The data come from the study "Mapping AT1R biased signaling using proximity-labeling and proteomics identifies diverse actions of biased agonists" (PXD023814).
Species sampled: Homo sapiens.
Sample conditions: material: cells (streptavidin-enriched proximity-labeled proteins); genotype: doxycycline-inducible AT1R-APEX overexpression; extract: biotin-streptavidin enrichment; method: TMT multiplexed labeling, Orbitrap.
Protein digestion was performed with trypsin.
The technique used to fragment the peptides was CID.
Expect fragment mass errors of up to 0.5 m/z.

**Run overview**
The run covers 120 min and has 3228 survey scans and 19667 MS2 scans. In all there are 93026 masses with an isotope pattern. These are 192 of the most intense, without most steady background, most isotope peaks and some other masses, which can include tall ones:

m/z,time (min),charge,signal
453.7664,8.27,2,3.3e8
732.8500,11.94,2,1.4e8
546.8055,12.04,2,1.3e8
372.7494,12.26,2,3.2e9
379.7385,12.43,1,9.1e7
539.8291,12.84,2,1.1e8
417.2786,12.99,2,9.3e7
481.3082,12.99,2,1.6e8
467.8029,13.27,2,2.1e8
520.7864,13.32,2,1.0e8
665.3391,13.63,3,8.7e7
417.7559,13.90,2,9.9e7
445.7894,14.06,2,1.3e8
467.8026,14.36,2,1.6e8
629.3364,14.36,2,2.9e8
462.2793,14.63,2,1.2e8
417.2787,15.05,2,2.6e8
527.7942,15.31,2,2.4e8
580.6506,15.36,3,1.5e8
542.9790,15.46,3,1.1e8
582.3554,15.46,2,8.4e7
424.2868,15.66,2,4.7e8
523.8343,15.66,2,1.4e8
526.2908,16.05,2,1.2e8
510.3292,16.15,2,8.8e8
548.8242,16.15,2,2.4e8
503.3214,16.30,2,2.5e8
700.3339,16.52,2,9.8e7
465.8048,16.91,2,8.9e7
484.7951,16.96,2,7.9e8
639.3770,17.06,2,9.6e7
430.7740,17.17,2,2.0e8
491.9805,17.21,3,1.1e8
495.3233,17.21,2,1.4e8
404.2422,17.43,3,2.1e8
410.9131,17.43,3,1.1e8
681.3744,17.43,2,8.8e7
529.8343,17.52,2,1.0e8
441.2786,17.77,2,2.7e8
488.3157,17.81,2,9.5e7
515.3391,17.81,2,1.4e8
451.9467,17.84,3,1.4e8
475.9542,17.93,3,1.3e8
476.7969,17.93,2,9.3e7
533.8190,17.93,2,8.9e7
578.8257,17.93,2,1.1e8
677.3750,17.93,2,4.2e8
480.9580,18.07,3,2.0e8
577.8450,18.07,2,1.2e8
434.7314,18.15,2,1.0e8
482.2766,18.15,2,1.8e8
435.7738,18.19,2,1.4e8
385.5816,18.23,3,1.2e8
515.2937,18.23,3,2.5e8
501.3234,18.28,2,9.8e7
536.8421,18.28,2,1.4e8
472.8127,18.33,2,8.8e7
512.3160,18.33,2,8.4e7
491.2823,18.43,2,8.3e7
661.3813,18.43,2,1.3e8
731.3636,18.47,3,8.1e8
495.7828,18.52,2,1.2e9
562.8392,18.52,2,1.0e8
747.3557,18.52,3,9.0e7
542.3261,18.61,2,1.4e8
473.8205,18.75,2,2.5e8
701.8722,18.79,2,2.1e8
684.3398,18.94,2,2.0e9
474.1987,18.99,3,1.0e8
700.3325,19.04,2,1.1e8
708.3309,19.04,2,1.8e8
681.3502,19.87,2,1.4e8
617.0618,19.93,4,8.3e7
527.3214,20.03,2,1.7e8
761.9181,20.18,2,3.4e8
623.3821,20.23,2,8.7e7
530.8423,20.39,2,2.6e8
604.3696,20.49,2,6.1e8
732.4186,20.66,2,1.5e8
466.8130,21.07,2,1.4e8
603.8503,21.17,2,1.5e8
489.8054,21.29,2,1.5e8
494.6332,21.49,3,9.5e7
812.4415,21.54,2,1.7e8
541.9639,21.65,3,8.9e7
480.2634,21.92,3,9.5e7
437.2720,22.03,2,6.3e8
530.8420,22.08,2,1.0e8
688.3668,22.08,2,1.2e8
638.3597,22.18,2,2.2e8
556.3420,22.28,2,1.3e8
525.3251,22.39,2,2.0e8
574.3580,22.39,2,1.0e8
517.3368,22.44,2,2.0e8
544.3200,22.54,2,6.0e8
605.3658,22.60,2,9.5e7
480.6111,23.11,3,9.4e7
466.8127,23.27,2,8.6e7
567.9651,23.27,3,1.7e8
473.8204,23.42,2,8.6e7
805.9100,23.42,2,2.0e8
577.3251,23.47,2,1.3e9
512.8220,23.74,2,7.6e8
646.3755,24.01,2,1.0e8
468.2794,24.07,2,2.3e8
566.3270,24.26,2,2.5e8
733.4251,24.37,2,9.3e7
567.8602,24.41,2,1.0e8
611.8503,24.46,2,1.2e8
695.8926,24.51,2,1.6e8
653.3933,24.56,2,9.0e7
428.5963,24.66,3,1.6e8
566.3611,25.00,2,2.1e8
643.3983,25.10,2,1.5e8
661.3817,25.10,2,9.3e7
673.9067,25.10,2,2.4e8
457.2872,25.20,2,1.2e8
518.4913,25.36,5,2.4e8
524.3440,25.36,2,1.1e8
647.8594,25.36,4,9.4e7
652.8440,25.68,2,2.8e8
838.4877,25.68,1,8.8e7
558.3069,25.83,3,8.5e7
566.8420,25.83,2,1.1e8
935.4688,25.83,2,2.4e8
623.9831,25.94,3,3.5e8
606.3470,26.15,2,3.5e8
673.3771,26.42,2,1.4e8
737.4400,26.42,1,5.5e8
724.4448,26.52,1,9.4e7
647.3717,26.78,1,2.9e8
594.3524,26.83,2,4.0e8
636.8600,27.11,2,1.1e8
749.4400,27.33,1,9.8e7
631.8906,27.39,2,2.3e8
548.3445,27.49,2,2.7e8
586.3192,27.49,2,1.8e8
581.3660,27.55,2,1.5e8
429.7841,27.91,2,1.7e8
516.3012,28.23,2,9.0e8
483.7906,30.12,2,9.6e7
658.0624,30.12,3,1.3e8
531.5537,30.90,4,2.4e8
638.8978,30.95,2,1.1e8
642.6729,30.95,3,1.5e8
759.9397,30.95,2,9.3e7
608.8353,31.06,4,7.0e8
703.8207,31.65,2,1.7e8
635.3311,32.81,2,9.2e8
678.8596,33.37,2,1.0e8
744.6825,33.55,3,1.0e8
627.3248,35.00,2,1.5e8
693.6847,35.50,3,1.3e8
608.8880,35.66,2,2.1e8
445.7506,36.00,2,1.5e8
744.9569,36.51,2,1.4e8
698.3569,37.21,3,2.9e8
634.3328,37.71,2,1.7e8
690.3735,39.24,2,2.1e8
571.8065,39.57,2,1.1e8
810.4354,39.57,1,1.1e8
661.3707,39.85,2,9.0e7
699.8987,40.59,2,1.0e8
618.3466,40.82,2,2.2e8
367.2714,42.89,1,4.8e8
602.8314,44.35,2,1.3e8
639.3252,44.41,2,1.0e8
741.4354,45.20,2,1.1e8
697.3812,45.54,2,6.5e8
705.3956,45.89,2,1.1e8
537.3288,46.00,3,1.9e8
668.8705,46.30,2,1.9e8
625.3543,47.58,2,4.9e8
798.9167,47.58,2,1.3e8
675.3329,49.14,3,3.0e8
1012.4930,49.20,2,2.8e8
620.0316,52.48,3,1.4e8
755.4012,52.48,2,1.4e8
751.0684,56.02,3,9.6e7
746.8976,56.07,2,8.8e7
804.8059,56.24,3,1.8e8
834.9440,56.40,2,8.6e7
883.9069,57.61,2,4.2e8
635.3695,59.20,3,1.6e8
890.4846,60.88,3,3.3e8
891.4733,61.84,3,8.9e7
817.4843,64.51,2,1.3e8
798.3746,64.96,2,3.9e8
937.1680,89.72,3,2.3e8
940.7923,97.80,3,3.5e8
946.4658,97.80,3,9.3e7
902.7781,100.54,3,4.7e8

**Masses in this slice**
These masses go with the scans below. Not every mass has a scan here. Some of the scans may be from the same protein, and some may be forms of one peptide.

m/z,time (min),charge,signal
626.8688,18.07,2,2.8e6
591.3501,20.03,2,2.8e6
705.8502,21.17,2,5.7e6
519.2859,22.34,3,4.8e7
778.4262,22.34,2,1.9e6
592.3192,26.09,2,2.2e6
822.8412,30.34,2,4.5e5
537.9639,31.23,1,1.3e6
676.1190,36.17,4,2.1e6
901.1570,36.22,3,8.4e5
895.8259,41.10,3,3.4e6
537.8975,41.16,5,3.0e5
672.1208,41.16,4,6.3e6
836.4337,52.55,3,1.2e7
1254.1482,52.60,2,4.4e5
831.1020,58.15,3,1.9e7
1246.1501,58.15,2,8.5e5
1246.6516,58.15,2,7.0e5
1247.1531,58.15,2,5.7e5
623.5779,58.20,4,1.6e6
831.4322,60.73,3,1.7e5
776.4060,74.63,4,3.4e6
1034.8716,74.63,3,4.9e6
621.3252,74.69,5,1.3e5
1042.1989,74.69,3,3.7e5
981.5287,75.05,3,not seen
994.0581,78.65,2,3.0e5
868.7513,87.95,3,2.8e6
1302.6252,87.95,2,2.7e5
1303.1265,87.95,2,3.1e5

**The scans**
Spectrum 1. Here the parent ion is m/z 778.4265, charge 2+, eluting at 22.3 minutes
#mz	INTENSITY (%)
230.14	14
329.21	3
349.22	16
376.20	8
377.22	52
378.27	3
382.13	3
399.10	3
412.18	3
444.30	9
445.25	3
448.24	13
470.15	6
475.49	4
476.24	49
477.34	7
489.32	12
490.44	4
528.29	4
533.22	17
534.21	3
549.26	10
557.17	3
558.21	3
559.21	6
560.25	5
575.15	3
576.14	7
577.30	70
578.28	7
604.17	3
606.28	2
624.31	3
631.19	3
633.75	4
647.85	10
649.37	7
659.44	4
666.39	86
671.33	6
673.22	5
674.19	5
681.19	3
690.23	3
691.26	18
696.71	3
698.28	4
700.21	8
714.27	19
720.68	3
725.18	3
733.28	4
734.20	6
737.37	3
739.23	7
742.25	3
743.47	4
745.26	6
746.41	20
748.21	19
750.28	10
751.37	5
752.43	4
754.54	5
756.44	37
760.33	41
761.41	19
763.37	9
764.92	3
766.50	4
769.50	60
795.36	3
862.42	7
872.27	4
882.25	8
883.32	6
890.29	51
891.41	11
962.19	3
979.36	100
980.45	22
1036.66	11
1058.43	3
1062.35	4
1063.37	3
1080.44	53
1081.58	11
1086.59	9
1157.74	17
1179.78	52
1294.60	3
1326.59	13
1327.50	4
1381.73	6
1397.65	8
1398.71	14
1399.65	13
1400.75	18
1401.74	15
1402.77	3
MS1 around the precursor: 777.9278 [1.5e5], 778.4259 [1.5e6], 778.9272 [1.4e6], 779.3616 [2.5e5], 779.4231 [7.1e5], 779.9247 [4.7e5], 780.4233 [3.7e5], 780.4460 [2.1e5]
Fragment matches:
- 979.36: y(9)+
- 666.39: y(6)+
- 577.30: b(3)+
- 769.50: prec-H2O++
- 1080.44: y(10)+
- 1179.78: y(11)+
- 377.22: b(1)+
- 890.29: b(6)+
- 476.24: b(2)+
- 980.45: y(9)+ isotope
- 691.26: b(11)++
- 1157.74: b(9)+
- 349.22: a(1)+
- 448.24: a(2)+
- 891.41: b(6)+ isotope
- 1081.58: y(10)+ isotope
- 549.26: a(3)+
- 647.85: b(10)++
- 1086.59: b(8)+
- 578.28: b(3)+ isotope
- 477.34: b(2)+ isotope
- 649.37: y(6)-NH3+
- 559.21: b(3)-H2O+
- 470.15: y(4)+
- 1381.73: b(11)+
- 743.47: b(5)-H2O+
- 1294.60: b(10)+
- 399.10: y(3)+
- 382.13: y(3)-NH3+
- 378.27: b(1)+ isotope
- 795.36: y(7)+
Possible peptides: {"(+229.16)-FVTPSEPVAHSR": "very high"}
From: Insulin receptor substrate 4 (IRS4, O14654)

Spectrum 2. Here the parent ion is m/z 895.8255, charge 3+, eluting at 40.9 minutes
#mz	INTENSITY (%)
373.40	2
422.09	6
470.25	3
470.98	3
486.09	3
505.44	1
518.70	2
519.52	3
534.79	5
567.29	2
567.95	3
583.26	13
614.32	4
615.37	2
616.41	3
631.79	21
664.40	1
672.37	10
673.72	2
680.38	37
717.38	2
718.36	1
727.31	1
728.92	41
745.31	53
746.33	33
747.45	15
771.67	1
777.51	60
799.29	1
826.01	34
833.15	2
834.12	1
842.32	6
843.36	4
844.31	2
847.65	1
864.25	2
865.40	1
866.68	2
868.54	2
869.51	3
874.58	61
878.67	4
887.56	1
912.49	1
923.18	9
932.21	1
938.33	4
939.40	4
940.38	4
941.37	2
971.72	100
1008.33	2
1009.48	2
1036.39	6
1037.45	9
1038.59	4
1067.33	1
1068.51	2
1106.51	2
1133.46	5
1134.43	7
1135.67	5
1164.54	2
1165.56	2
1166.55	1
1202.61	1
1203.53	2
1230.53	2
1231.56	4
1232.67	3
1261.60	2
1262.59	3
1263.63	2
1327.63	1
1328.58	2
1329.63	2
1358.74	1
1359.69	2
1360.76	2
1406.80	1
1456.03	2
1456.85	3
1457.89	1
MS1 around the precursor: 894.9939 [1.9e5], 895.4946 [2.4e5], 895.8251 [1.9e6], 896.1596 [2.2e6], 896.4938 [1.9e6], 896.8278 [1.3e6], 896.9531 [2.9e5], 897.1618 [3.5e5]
Fragment matches:
- 745.31: b(4)+
- 680.38: y(13)++
- 746.33: b(4)+ isotope
- 631.79: y(12)++
- 583.26: y(11)++
- 842.32: b(5)+
- 1133.46: b(8)+
- 843.36: b(5)+ isotope
- 614.32: b(3)+
- 486.09: b(2)+
- 1230.53: b(9)+
Possible peptides: {"(+229.16)-QQQMPPPPPPPPPPPPAGGTGGK(+229.16)": "very high"}
From: Insulin receptor substrate 4 (IRS4, O14654)

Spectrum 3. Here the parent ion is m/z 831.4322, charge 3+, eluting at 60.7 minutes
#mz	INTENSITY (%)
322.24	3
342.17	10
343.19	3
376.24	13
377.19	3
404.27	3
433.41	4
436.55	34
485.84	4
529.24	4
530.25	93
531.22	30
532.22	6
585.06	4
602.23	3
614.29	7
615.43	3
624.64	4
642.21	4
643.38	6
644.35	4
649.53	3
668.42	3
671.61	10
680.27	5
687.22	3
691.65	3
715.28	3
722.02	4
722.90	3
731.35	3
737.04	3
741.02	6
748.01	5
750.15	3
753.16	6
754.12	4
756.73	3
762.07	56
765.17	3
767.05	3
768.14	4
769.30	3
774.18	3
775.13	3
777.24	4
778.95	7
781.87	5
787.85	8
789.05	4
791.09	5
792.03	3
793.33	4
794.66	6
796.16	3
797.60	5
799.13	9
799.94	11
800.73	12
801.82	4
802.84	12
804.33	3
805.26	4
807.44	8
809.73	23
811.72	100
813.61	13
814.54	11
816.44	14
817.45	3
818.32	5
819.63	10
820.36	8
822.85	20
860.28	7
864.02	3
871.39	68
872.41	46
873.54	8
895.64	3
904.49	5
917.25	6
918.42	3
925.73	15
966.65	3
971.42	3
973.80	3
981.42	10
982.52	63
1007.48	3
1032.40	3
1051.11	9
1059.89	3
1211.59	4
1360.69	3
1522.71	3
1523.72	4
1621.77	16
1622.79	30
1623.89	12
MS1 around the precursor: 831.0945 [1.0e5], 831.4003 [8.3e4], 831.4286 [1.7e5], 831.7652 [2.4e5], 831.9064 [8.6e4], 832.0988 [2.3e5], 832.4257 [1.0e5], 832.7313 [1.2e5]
Fragment matches:
- 811.72: b(13)++
- 530.25: y(3)+
- 871.39: y(6)+
- 762.07: b(12)++
- 872.41: y(6)+ isotope
- 436.55: y(6)++
- 531.22: y(3)+ isotope
- 1621.77: b(13)+
- 925.73: b(15)++
- 376.24: y(1)+
- 802.84: b(13)-H2O++ or b(13)-NH3++
- 671.61: b(11)-H2O++ or b(5)+
- 614.29: b(4)+
- 643.38: y(4)+
- 433.41: y(2)+
- 377.19: y(1)+ isotope
- 404.27: b(2)+
- 615.43: b(4)+ isotope
- 1522.71: b(12)+
Possible peptides: {"(+229.16)-SSPLGQNDN(+0.98)SEYVPMLPGK(+229.16)": "low", "(+229.16)-SSPLGQN(+0.98)DNSEYVPMLPGK(+229.16)": "very low", "(+229.16)-SSPLGQ(+0.98)NDNSEYVPMLPGK(+229.16)": "very low"}
From: Insulin receptor substrate 4 (IRS4, O14654)

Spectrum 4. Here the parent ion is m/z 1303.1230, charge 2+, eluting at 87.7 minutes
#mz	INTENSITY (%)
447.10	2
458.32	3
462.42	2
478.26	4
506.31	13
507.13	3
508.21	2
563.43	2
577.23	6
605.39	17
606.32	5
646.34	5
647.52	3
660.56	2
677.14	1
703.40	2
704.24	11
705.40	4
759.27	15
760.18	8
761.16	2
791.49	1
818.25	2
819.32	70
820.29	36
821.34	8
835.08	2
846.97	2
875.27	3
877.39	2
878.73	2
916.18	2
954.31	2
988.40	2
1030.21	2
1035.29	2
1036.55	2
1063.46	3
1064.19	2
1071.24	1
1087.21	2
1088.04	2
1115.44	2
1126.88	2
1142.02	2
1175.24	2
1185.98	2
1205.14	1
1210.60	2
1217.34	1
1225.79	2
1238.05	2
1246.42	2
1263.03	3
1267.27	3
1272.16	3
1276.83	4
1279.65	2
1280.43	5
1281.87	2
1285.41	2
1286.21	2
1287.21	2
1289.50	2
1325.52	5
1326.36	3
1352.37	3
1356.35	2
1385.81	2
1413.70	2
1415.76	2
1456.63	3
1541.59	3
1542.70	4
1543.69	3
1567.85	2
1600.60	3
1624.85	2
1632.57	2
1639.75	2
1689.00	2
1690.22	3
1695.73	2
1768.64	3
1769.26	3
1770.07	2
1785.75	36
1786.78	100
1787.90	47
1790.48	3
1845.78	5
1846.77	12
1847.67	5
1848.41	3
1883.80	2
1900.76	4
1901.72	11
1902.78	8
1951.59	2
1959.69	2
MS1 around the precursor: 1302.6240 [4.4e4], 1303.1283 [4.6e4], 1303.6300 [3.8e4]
Fragment matches:
- 819.32: b(5)+
- 820.29: b(5)+ isotope
- 1785.75: y(15)+
- 605.39: b(3)+
- 759.27: y(7)+
- 506.31: b(2)+
- 704.24: b(4)+
- 760.18: y(7)+ isotope
- 1845.78: b(13)+
- 606.32: b(3)+ isotope
- 1325.52: y(11)+
- 646.34: y(6)+
- 705.40: b(4)+ isotope
- 478.26: a(2)+
- 1900.76: y(16)+
- 1326.36: y(11)+ isotope
- 507.13: b(2)+ isotope
- 1768.64: y(15)-NH3+
- 1541.59: y(13)+
- 1063.46: b(7)+
- 1279.65: b(9)+
Possible peptides: {"(+229.16)-IYVVDPFSEC(+57.02)C(+57.02)MDISLSPSR as its M+1 isotope": "high"}
From: Insulin receptor substrate 4 (IRS4, O14654)

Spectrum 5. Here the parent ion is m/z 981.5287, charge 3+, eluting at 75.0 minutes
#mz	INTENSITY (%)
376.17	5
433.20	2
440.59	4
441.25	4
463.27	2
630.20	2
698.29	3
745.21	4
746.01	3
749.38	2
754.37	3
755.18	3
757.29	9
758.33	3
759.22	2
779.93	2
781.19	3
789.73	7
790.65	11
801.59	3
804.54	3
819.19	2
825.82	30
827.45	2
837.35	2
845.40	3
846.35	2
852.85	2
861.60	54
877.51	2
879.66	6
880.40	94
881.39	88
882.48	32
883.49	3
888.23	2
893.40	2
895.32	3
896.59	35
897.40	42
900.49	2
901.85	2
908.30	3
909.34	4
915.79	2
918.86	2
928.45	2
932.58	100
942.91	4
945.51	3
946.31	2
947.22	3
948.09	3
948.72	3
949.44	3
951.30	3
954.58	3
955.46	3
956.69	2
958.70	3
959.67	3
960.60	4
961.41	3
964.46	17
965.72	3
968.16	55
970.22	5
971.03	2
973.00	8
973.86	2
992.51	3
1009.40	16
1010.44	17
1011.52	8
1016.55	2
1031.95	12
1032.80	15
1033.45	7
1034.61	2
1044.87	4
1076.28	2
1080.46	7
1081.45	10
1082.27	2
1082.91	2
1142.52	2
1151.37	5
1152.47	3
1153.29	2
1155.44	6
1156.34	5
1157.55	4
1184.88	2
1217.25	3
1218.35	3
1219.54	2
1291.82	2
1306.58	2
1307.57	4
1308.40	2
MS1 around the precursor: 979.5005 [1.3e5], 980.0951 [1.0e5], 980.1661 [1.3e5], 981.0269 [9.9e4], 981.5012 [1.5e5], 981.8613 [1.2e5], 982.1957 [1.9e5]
Fragment matches:
- 880.40: y(5)+
- 896.59: b(18)++
- 825.82: b(16)++
- 1009.40: y(6)+
- 1031.95: b(21)++
- 757.29: b(6)+
- 1155.44: b(10)+
- 376.17: y(1)+
- 1156.34: b(10)+ isotope
- 758.33: b(6)+ isotope
Possible peptides: {"(+229.16)-GTLGAQPDGEPAALAAAAAAEPPFYK(+229.16)": "high"}
From: Insulin receptor substrate 4 (IRS4, O14654)

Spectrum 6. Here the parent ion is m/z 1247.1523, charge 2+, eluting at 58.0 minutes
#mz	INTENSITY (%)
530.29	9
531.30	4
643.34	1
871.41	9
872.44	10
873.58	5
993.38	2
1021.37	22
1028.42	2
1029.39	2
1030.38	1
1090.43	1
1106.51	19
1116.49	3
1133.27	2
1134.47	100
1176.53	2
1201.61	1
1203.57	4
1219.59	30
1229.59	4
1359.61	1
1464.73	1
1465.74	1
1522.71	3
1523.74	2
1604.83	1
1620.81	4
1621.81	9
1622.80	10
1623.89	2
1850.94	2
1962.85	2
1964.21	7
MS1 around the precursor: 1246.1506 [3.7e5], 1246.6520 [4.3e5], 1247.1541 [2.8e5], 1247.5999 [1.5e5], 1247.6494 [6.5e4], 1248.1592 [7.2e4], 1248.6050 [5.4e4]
Fragment matches:
- 1622.80: b(13)+ isotope
- 1621.81: b(13)+
- 530.29: y(3)+
- 871.41: y(6)+
- 531.30: y(3)+ isotope
- 1116.49: y(8)-NH3+
- 1522.71: b(12)+
- 1523.74: b(12)+ isotope
- 1962.85: b(16)+
- 1028.42: b(8)+
- 1465.74: y(11)+ isotope
- 1464.73: y(11)+
- 1359.61: b(11)+
Possible peptides: {"(+229.16)-SSPLGQNDN(+0.98)SEYVPMLPGK(+229.16) as its M+1 isotope": "moderate", "(+229.16)-SSPLGQN(+0.98)DNSEYVPMLPGK(+229.16) as its M+1 isotope": "very low", "(+229.16)-SSPLGQNDNSEYVPMLPGK(+229.16) as its M+2 isotope": "very low"}
From: Insulin receptor substrate 4 (IRS4, O14654)

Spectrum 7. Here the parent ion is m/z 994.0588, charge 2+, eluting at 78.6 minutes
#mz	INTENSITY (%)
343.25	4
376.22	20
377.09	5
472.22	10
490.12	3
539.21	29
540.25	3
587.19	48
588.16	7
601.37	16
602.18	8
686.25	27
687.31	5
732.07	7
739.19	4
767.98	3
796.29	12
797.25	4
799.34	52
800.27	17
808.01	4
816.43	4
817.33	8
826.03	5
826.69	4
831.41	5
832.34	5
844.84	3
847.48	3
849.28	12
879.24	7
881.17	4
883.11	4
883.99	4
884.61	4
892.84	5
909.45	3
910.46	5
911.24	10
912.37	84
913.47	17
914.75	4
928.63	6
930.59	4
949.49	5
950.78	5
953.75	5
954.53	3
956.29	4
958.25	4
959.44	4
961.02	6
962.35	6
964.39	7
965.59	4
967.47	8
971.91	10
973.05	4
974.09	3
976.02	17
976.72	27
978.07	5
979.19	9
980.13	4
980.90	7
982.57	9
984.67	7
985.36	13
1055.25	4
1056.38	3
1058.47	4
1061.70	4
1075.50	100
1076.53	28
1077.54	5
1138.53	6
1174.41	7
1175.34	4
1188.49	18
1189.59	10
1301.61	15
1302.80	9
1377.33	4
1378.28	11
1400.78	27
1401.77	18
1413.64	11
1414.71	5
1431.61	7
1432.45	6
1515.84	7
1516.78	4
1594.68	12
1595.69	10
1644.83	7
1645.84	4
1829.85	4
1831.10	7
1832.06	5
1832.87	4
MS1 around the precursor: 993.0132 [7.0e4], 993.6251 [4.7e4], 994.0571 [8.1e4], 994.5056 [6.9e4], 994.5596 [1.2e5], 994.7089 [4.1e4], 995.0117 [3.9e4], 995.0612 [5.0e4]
Fragment matches:
- 1075.50: y(9)+
- 912.37: b(6)+
- 799.34: b(5)+
- 587.19: b(3)+
- 1076.53: y(9)+ isotope
- 686.25: b(4)+
- 1400.78: y(12)+
- 1401.77: y(12)+ isotope
- 1188.49: y(10)+
- 913.47: b(6)+ isotope
- 800.27: b(5)+ isotope
- 1301.61: y(11)+
- 849.28: y(7)+
- 472.22: b(2)+
- 1189.59: y(10)+ isotope
- 1302.80: y(11)+ isotope
- 1644.83: y(14)+
- 1515.84: y(13)+
- 588.16: b(3)+ isotope
- 1138.53: b(8)+
- 687.31: b(4)+ isotope
- 832.34: y(7)-NH3+
- 831.41: y(7)-H2O+
- 343.25: b(1)+
- 1058.47: y(9)-NH3+
- 1516.78: y(13)+ isotope
- 1645.84: y(14)+ isotope
Possible peptides: {"(+229.16)-LEDVLIPEQQFTLGR": "very high"}
From: Tyrosine-protein kinase receptor TYRO3 (TYRO3, Q06418)

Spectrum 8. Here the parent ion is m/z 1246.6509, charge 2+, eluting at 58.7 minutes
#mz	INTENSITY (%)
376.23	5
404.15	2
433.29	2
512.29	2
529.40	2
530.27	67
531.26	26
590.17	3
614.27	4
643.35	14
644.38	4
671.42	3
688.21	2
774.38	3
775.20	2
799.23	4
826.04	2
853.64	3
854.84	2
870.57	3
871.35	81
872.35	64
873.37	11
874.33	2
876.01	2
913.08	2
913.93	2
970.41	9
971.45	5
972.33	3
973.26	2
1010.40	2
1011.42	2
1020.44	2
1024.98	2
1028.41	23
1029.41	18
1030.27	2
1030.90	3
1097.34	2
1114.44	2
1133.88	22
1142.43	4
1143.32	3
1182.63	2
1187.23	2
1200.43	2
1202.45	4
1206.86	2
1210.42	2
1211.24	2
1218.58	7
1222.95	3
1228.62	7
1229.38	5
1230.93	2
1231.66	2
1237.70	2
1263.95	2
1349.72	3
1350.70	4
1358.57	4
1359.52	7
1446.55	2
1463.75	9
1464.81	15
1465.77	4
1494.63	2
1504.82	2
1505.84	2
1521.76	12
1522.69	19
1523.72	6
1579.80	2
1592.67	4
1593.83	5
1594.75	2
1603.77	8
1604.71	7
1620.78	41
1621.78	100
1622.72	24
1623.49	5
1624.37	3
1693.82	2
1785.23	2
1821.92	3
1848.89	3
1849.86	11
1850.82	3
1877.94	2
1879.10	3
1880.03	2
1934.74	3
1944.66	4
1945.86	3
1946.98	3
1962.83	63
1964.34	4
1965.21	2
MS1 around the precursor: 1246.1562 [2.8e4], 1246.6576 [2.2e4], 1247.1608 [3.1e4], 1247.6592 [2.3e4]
Fragment matches:
- 1621.78: b(13)+
- 871.35: y(6)+
- 530.27: y(3)+
- 1962.83: b(16)+
- 531.26: y(3)+ isotope
- 1622.72: b(13)+ isotope
- 1028.41: b(8)+
- 1133.88: y(8)+
- 1522.69: b(12)+
- 1029.41: b(8)+ isotope
- 1464.81: y(11)+
- 643.35: y(4)+
- 1849.86: b(15)+
- 970.41: y(7)+
- 1603.77: b(13)-H2O+
- 1359.52: b(11)+
- 1523.72: b(12)+ isotope
- 971.45: y(7)+ isotope
- 644.38: y(4)+ isotope
- 614.27: b(4)+
- 1465.77: y(11)+ isotope
- 1202.45: a(10)+
- 799.23: b(6)+
- 1349.72: y(10)+
- 774.38: y(5)+
- 671.42: b(5)+
- 1850.82: b(15)+ isotope
- 433.29: y(2)+
- 1446.55: y(11)-H2O+
- 1237.70: prec-H2O++
- 404.15: b(2)+
- 1693.82: y(13)+
- 775.20: y(5)+ isotope
Possible peptides: {"(+229.16)-SSPLGQNDN(+0.98)SEYVPMLPGK(+229.16)": "high"}
From: Insulin receptor substrate 4 (IRS4, O14654)

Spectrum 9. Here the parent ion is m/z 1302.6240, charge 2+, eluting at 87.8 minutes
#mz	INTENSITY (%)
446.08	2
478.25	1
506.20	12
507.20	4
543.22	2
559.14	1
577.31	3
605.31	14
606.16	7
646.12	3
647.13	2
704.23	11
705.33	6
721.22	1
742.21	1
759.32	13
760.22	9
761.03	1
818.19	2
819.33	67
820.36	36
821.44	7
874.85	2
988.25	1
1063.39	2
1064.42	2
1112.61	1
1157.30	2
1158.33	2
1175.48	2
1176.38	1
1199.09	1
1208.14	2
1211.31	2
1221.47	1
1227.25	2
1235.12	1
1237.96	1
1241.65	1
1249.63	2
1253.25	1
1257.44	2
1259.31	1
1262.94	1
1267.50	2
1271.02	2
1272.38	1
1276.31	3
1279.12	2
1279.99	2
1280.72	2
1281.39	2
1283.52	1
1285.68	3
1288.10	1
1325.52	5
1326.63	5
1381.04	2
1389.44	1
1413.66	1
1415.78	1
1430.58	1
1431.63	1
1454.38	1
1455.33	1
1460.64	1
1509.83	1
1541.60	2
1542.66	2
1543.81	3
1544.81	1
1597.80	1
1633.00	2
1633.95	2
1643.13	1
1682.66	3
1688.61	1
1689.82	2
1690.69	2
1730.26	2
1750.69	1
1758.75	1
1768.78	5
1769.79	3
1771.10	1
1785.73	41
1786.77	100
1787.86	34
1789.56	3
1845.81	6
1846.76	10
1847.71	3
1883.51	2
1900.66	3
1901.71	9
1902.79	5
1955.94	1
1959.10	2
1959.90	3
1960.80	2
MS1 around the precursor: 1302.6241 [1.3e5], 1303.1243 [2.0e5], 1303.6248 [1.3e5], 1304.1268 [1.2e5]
Fragment matches:
- 819.33: b(5)+
- 1785.73: y(15)+
- 820.36: b(5)+ isotope
- 605.31: b(3)+
- 759.32: y(7)+
- 506.20: b(2)+
- 704.23: b(4)+
- 606.16: b(3)+ isotope
- 705.33: b(4)+ isotope
- 1845.81: b(13)+
- 1768.78: y(15)-NH3+
- 1325.52: y(11)+
- 1326.63: y(11)+ isotope
- 507.20: b(2)+ isotope
- 1900.66: y(16)+
- 577.31: a(3)+
- 1769.79: y(15)-NH3+ isotope
- 646.12: y(6)+
- 1063.39: b(7)+
- 1064.42: b(7)+ isotope
Possible peptides: {"(+229.16)-IYVVDPFSEC(+57.02)C(+57.02)MDISLSPSR": "very high"}
From: Insulin receptor substrate 4 (IRS4, O14654)

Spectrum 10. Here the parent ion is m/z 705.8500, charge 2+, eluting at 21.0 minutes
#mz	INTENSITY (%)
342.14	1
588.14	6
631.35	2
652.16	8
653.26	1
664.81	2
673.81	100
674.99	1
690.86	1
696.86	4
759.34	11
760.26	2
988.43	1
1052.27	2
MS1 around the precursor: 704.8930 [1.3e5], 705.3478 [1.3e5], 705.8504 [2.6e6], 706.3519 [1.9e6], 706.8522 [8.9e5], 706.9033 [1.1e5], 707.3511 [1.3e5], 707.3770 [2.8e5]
Fragment matches:
- 759.34: y(7)+
- 652.16: b(3)+
- 696.86: prec-H2O++
- 760.26: y(7)+ isotope
- 653.26: b(3)+ isotope
Possible peptides: {"(+229.16)-C(+57.02)M(+15.99)DISLSPSR": "low"}
From: Insulin receptor substrate 4 (IRS4, O14654), if the peptide is right

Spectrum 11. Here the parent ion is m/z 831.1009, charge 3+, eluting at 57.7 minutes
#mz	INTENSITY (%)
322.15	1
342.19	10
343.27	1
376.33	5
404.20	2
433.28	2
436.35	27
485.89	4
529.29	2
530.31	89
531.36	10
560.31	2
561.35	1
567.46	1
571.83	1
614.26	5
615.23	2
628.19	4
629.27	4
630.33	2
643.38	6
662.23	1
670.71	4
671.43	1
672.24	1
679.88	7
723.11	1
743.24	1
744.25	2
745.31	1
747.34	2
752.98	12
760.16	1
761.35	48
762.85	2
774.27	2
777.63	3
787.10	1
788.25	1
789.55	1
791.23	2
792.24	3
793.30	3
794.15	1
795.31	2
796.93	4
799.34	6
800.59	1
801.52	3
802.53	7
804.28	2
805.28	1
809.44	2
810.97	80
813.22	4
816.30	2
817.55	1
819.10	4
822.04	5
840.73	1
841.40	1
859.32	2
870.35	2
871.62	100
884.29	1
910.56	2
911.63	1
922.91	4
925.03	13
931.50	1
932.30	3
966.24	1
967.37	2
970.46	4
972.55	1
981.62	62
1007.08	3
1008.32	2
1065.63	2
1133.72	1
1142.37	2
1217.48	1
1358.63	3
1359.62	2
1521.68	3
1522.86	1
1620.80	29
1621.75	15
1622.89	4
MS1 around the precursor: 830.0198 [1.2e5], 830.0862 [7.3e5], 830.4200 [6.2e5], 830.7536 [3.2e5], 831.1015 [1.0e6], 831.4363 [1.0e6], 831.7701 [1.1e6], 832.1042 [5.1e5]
Against scan 8, the neutral mass is about 1.01 Da lighter. Recurring here: that scan's b(2)+, b(4)+, b(6)+, y(2)+, y(3)+, y(4)+, y(6)+ and y(7)+.
Fragment matches:
- 871.62: y(6)+
- 530.31: y(3)+
- 810.97: b(13)++
- 981.62: b(16)++
- 761.35: b(12)++
- 1620.80: b(13)+
- 436.35: y(6)++
- 1621.75: b(13)+ isotope
- 925.03: b(15)++
- 531.36: y(3)+ isotope
- 679.88: b(11)++
- 799.34: b(6)+
- 643.38: y(4)+
- 614.26: b(4)+
- 485.89: y(7)++
- 970.46: y(7)+
- 1521.68: b(12)+
- 1358.63: b(11)+
- 404.20: b(2)+
- 859.32: b(14)++
- 433.28: y(2)+
- 1359.62: b(11)+ isotope
- 1522.86: b(12)+ isotope
Possible peptides: {"(+229.16)-SSPLGQNDNSEYVPMLPGK(+229.16)": "very high"}
From: Insulin receptor substrate 4 (IRS4, O14654)

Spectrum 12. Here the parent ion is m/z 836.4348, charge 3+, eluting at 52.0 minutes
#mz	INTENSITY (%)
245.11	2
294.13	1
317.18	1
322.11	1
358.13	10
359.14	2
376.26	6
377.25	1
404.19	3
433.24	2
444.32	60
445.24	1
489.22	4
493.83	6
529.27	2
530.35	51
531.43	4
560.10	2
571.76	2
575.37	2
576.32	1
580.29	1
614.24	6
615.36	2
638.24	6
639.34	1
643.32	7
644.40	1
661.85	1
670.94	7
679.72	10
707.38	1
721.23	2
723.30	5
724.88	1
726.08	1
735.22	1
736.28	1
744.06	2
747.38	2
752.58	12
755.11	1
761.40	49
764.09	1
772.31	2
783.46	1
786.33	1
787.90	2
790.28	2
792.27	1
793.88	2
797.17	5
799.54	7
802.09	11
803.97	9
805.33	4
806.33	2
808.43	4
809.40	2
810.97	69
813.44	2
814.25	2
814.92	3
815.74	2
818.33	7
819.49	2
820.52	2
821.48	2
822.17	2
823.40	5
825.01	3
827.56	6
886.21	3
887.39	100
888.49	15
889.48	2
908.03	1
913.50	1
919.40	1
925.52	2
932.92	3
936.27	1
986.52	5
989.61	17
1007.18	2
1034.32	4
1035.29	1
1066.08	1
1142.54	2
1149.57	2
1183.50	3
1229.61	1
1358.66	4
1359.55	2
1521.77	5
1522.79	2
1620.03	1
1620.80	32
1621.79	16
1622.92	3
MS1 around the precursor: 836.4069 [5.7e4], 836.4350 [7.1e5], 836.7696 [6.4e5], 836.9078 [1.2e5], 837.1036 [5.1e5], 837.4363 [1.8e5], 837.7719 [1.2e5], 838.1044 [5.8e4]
Relative to scan 11, this peptide measures about 16.00 Da heavier. The peaks in common include that scan's b(11)+, b(11)++, b(12)+, b(12)++, b(13)+, b(13)++, y(2)+ and y(3)+. Shifted by that mass, divided by the ion's charge: scan 11's b(15)++ to 932.92, b(16)++ to 989.61, y(6)+ to 887.39, y(6)++ to 444.32, y(7)+ to 986.52.
Fragment matches:
- 887.39: y(6)+
- 810.97: b(13)++
- 444.32: y(6)++
- 530.35: y(3)+
- 761.40: b(12)++
- 1620.80: b(13)+
- 989.61: b(16)++
- 1621.79: b(13)+ isotope
- 888.49: y(6)+ isotope
- 752.58: b(12)-H2O++
- 802.09: b(13)-H2O++
- 679.72: b(11)++
- 358.13: y(1)-H2O+
- 670.94: b(11)-H2O++
- 799.54: b(6)+
- 493.83: y(7)++
- 614.24: b(4)+
- 986.52: y(7)+
- 1521.77: b(12)+
- 1358.66: b(11)+
- 531.43: y(3)+ isotope
- 404.19: b(2)+
- 932.92: b(15)++
- 1522.79: b(12)+ isotope
- 772.31: y(5)-H2O+
- 433.24: y(2)+
- 575.37: y(8)++
- 615.36: b(4)+ isotope
- 359.14: y(1)-H2O+ isotope
- 1359.55: b(11)+ isotope
Possible peptides: {"(+229.16)-SSPLGQNDNSEYVPM(+15.99)LPGK(+229.16)": "very high"}
From: Insulin receptor substrate 4 (IRS4, O14654)

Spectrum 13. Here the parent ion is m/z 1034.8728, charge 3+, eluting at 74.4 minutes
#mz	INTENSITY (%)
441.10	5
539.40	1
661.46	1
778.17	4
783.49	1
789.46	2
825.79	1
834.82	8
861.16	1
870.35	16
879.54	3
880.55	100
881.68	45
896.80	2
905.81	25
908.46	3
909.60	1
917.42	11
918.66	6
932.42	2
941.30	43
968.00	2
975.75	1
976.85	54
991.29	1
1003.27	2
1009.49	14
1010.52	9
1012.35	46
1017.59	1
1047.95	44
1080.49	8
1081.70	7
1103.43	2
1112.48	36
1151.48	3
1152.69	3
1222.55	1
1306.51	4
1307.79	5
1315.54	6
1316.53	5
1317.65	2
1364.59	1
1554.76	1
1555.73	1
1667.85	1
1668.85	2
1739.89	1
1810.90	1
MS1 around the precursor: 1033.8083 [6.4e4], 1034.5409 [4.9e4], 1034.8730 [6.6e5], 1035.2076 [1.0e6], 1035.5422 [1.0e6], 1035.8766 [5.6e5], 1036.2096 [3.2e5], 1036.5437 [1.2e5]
Relative to scan 5, the neutral mass is about 160.03 Da heavier. The peaks in common include that scan's y(5)+ and y(6)+. Moved by the same mass, divided by the ion's charge: that scan's b(6)+ to 917.42 (b(7)+ here), b(10)+ to 1315.54 (b(11)+ here), b(16)++ to 905.81 (b(17)++ here), b(18)++ to 976.85 (b(19)++ here).
Fragment matches:
- 880.55: y(5)+
- 976.85: b(19)++
- 1012.35: b(20)++
- 881.68: y(5)+ isotope
- 1047.95: b(21)++
- 941.30: b(18)++
- 1112.48: b(22)++ or b(9)-NH3+
- 905.81: b(17)++
- 870.35: b(16)++
- 1009.49: y(6)+
- 917.42: b(7)+
- 1010.52: y(6)+ isotope
- 1080.49: y(7)+
- 834.82: b(15)++
- 1315.54: b(11)+
- 1316.53: b(11)+ isotope
- 778.17: b(14)++
- 789.46: b(6)+
- 1668.85: b(15)+ isotope
- 1667.85: b(15)+
- 1555.73: b(14)+ isotope
- 1554.76: b(14)+
Possible peptides: {"(+229.16)-C(+57.02)GTLGAQPDGEPAALAAAAAAEPPFYK(+229.16)": "very high"}
From: Insulin receptor substrate 4 (IRS4, O14654)

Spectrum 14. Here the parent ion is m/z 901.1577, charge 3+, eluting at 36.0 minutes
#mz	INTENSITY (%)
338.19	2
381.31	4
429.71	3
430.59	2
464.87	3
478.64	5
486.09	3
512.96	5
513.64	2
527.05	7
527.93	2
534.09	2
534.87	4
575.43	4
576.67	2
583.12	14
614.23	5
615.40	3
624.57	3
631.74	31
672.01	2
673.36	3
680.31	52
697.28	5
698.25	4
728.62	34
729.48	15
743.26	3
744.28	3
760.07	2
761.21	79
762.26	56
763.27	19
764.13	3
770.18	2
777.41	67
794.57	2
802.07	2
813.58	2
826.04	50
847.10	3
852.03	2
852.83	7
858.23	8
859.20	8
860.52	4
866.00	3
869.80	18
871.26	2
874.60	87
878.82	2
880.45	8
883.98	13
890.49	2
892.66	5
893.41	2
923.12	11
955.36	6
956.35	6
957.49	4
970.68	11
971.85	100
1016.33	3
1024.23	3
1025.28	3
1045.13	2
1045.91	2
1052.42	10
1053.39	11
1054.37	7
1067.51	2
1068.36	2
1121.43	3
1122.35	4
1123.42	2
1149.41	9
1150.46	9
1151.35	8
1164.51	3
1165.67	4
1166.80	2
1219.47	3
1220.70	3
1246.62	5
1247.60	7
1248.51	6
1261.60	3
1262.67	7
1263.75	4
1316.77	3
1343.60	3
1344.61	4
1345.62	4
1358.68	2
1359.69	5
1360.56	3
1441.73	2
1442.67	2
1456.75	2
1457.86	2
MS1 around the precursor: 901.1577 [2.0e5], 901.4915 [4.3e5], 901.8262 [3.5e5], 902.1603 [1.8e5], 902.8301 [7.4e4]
Relative to scan 2, this peptide measures about 16.00 Da heavier. Recurring here: that scan's b(3)+, y(11)++, y(12)++ and y(13)++. Shifted by that mass: that scan's b(4)+ to 761.21, b(5)+ to 858.23, b(8)+ to 1149.41, b(9)+ to 1246.62.
Fragment matches:
- 761.21: b(4)+
- 777.41: y(15)++
- 680.31: y(13)++
- 728.62: y(14)++
- 631.74: y(12)++
- 583.12: y(11)++
- 970.68: y(19)++
- 1052.42: b(7)+
- 1149.41: b(8)+
- 858.23: b(5)+
- 955.36: b(6)+
- 1246.62: b(9)+
- 614.23: b(3)+
- 1261.60: y(12)+
- 1343.60: b(10)+
- 1164.51: y(11)+
- 743.26: b(4)-H2O+
- 1358.68: y(13)+
- 1067.51: y(10)+
Possible peptides: {"(+229.16)-QQQM(+15.99)PPPPPPPPPPPPAGGTGGK(+229.16)": "very high"}
From: Insulin receptor substrate 4 (IRS4, O14654)

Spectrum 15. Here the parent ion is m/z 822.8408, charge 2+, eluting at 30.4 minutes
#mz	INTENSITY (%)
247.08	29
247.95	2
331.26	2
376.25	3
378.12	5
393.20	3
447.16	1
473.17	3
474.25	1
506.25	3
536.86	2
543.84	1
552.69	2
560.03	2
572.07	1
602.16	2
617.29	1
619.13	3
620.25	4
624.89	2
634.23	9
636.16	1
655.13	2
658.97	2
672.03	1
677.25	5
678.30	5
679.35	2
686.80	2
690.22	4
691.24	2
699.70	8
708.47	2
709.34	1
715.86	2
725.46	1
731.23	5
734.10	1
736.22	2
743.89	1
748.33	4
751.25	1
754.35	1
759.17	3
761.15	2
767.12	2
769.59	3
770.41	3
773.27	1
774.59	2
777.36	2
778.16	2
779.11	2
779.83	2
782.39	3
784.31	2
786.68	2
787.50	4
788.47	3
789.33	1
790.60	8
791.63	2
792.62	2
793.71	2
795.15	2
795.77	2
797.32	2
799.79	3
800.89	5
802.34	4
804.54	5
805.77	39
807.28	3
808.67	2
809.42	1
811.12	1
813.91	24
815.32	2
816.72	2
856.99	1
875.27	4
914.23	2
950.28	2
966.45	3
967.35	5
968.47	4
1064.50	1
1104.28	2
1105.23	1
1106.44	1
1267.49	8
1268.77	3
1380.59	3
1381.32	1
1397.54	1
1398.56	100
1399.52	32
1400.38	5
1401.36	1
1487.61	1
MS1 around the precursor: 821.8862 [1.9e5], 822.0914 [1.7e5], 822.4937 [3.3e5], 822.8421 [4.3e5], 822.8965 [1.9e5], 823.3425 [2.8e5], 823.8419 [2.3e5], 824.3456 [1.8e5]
Fragment matches:
- 1398.56: b(11)+
- 1399.52: b(11)+ isotope
- 247.08: y(2)+
- 813.91: prec-H2O++
- 1267.49: b(10)+
- 378.12: y(3)+
- 731.23: b(4)+
- 875.27: b(6)+
- 1380.59: b(11)-H2O+
- 602.16: b(3)+
Possible peptides: {"(+229.16)-EDQEGSGGDYMPM": "very high"}
From: Insulin receptor substrate 4 (IRS4, O14654)

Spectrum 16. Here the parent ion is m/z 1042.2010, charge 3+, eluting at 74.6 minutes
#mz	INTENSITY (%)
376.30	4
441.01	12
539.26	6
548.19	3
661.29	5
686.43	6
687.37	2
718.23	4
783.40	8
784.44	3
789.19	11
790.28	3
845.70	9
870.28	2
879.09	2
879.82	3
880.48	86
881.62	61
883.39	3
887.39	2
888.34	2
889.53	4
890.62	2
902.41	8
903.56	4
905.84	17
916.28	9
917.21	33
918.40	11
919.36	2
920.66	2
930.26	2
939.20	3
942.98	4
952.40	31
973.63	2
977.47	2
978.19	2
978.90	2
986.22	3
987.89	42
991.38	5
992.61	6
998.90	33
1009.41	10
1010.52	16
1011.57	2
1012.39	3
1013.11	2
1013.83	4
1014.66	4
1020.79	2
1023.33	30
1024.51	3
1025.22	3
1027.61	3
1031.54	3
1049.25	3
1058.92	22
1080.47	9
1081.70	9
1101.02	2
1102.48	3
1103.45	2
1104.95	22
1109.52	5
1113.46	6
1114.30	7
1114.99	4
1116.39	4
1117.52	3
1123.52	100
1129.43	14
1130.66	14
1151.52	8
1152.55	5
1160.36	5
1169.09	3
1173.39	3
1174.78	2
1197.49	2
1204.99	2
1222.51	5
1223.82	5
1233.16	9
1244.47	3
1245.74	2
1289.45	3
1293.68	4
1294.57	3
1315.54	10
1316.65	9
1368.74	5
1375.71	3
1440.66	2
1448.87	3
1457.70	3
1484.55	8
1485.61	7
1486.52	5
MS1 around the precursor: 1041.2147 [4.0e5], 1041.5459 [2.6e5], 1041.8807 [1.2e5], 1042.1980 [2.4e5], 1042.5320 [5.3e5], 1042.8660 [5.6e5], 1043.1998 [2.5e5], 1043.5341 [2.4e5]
Fragment matches: no ion series assigned
Possible peptides: unidentified

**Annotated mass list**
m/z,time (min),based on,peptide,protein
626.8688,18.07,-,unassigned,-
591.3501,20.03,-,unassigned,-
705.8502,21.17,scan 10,(+229.16)-C(+57.02)M(+15.99)DISLSPSR (uncertain),"IRS4, if the peptide is right"
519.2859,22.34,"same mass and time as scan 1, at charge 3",(+229.16)-FVTPSEPVAHSR,IRS4
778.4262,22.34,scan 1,(+229.16)-FVTPSEPVAHSR,IRS4
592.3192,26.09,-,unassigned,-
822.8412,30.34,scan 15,(+229.16)-EDQEGSGGDYMPM,IRS4
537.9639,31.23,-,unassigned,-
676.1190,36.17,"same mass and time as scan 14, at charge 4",(+229.16)-QQQM(+15.99)PPPPPPPPPPPPAGGTGGK(+229.16),IRS4
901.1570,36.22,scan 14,(+229.16)-QQQM(+15.99)PPPPPPPPPPPPAGGTGGK(+229.16),IRS4
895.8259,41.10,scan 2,(+229.16)-QQQMPPPPPPPPPPPPAGGTGGK(+229.16),IRS4
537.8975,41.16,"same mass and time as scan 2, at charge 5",(+229.16)-QQQMPPPPPPPPPPPPAGGTGGK(+229.16),IRS4
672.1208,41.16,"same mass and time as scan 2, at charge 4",(+229.16)-QQQMPPPPPPPPPPPPAGGTGGK(+229.16),IRS4
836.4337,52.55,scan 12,(+229.16)-SSPLGQNDNSEYVPM(+15.99)LPGK(+229.16),IRS4
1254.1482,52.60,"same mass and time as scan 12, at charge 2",(+229.16)-SSPLGQNDNSEYVPM(+15.99)LPGK(+229.16),IRS4
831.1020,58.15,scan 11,(+229.16)-SSPLGQNDNSEYVPMLPGK(+229.16),IRS4
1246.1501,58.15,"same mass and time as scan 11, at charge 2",(+229.16)-SSPLGQNDNSEYVPMLPGK(+229.16),IRS4
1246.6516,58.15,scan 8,(+229.16)-SSPLGQNDN(+0.98)SEYVPMLPGK(+229.16),IRS4
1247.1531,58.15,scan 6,(+229.16)-SSPLGQNDN(+0.98)SEYVPMLPGK(+229.16) as its M+1 isotope (uncertain),IRS4
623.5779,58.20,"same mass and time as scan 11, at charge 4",(+229.16)-SSPLGQNDNSEYVPMLPGK(+229.16),IRS4
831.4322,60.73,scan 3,(+229.16)-SSPLGQNDN(+0.98)SEYVPMLPGK(+229.16) (site uncertain),IRS4
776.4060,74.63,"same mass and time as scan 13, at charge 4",(+229.16)-C(+57.02)GTLGAQPDGEPAALAAAAAAEPPFYK(+229.16),IRS4
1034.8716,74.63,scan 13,(+229.16)-C(+57.02)GTLGAQPDGEPAALAAAAAAEPPFYK(+229.16),IRS4
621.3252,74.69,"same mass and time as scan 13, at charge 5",(+229.16)-C(+57.02)GTLGAQPDGEPAALAAAAAAEPPFYK(+229.16),IRS4
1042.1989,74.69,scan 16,unassigned,-
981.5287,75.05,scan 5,(+229.16)-GTLGAQPDGEPAALAAAAAAEPPFYK(+229.16),IRS4
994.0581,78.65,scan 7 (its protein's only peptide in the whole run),(+229.16)-LEDVLIPEQQFTLGR,TYRO3 (rests on one peptide)
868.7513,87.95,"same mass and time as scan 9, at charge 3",(+229.16)-IYVVDPFSEC(+57.02)C(+57.02)MDISLSPSR,IRS4
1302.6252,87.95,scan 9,(+229.16)-IYVVDPFSEC(+57.02)C(+57.02)MDISLSPSR,IRS4
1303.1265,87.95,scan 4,(+229.16)-IYVVDPFSEC(+57.02)C(+57.02)MDISLSPSR as its M+1 isotope,IRS4

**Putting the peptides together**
- Scans 1, 2, 3, 4, 5, 6, 8, 9, 11, 12, 13, 14 and 15: 7 peptides of Insulin receptor substrate 4 (IRS4, O14654). These scans cover residues 206-232, 399-410, 478-490, 624-646, 817-835 and 1045-1064 of its 1257 residues. Scan 10 may belong here too.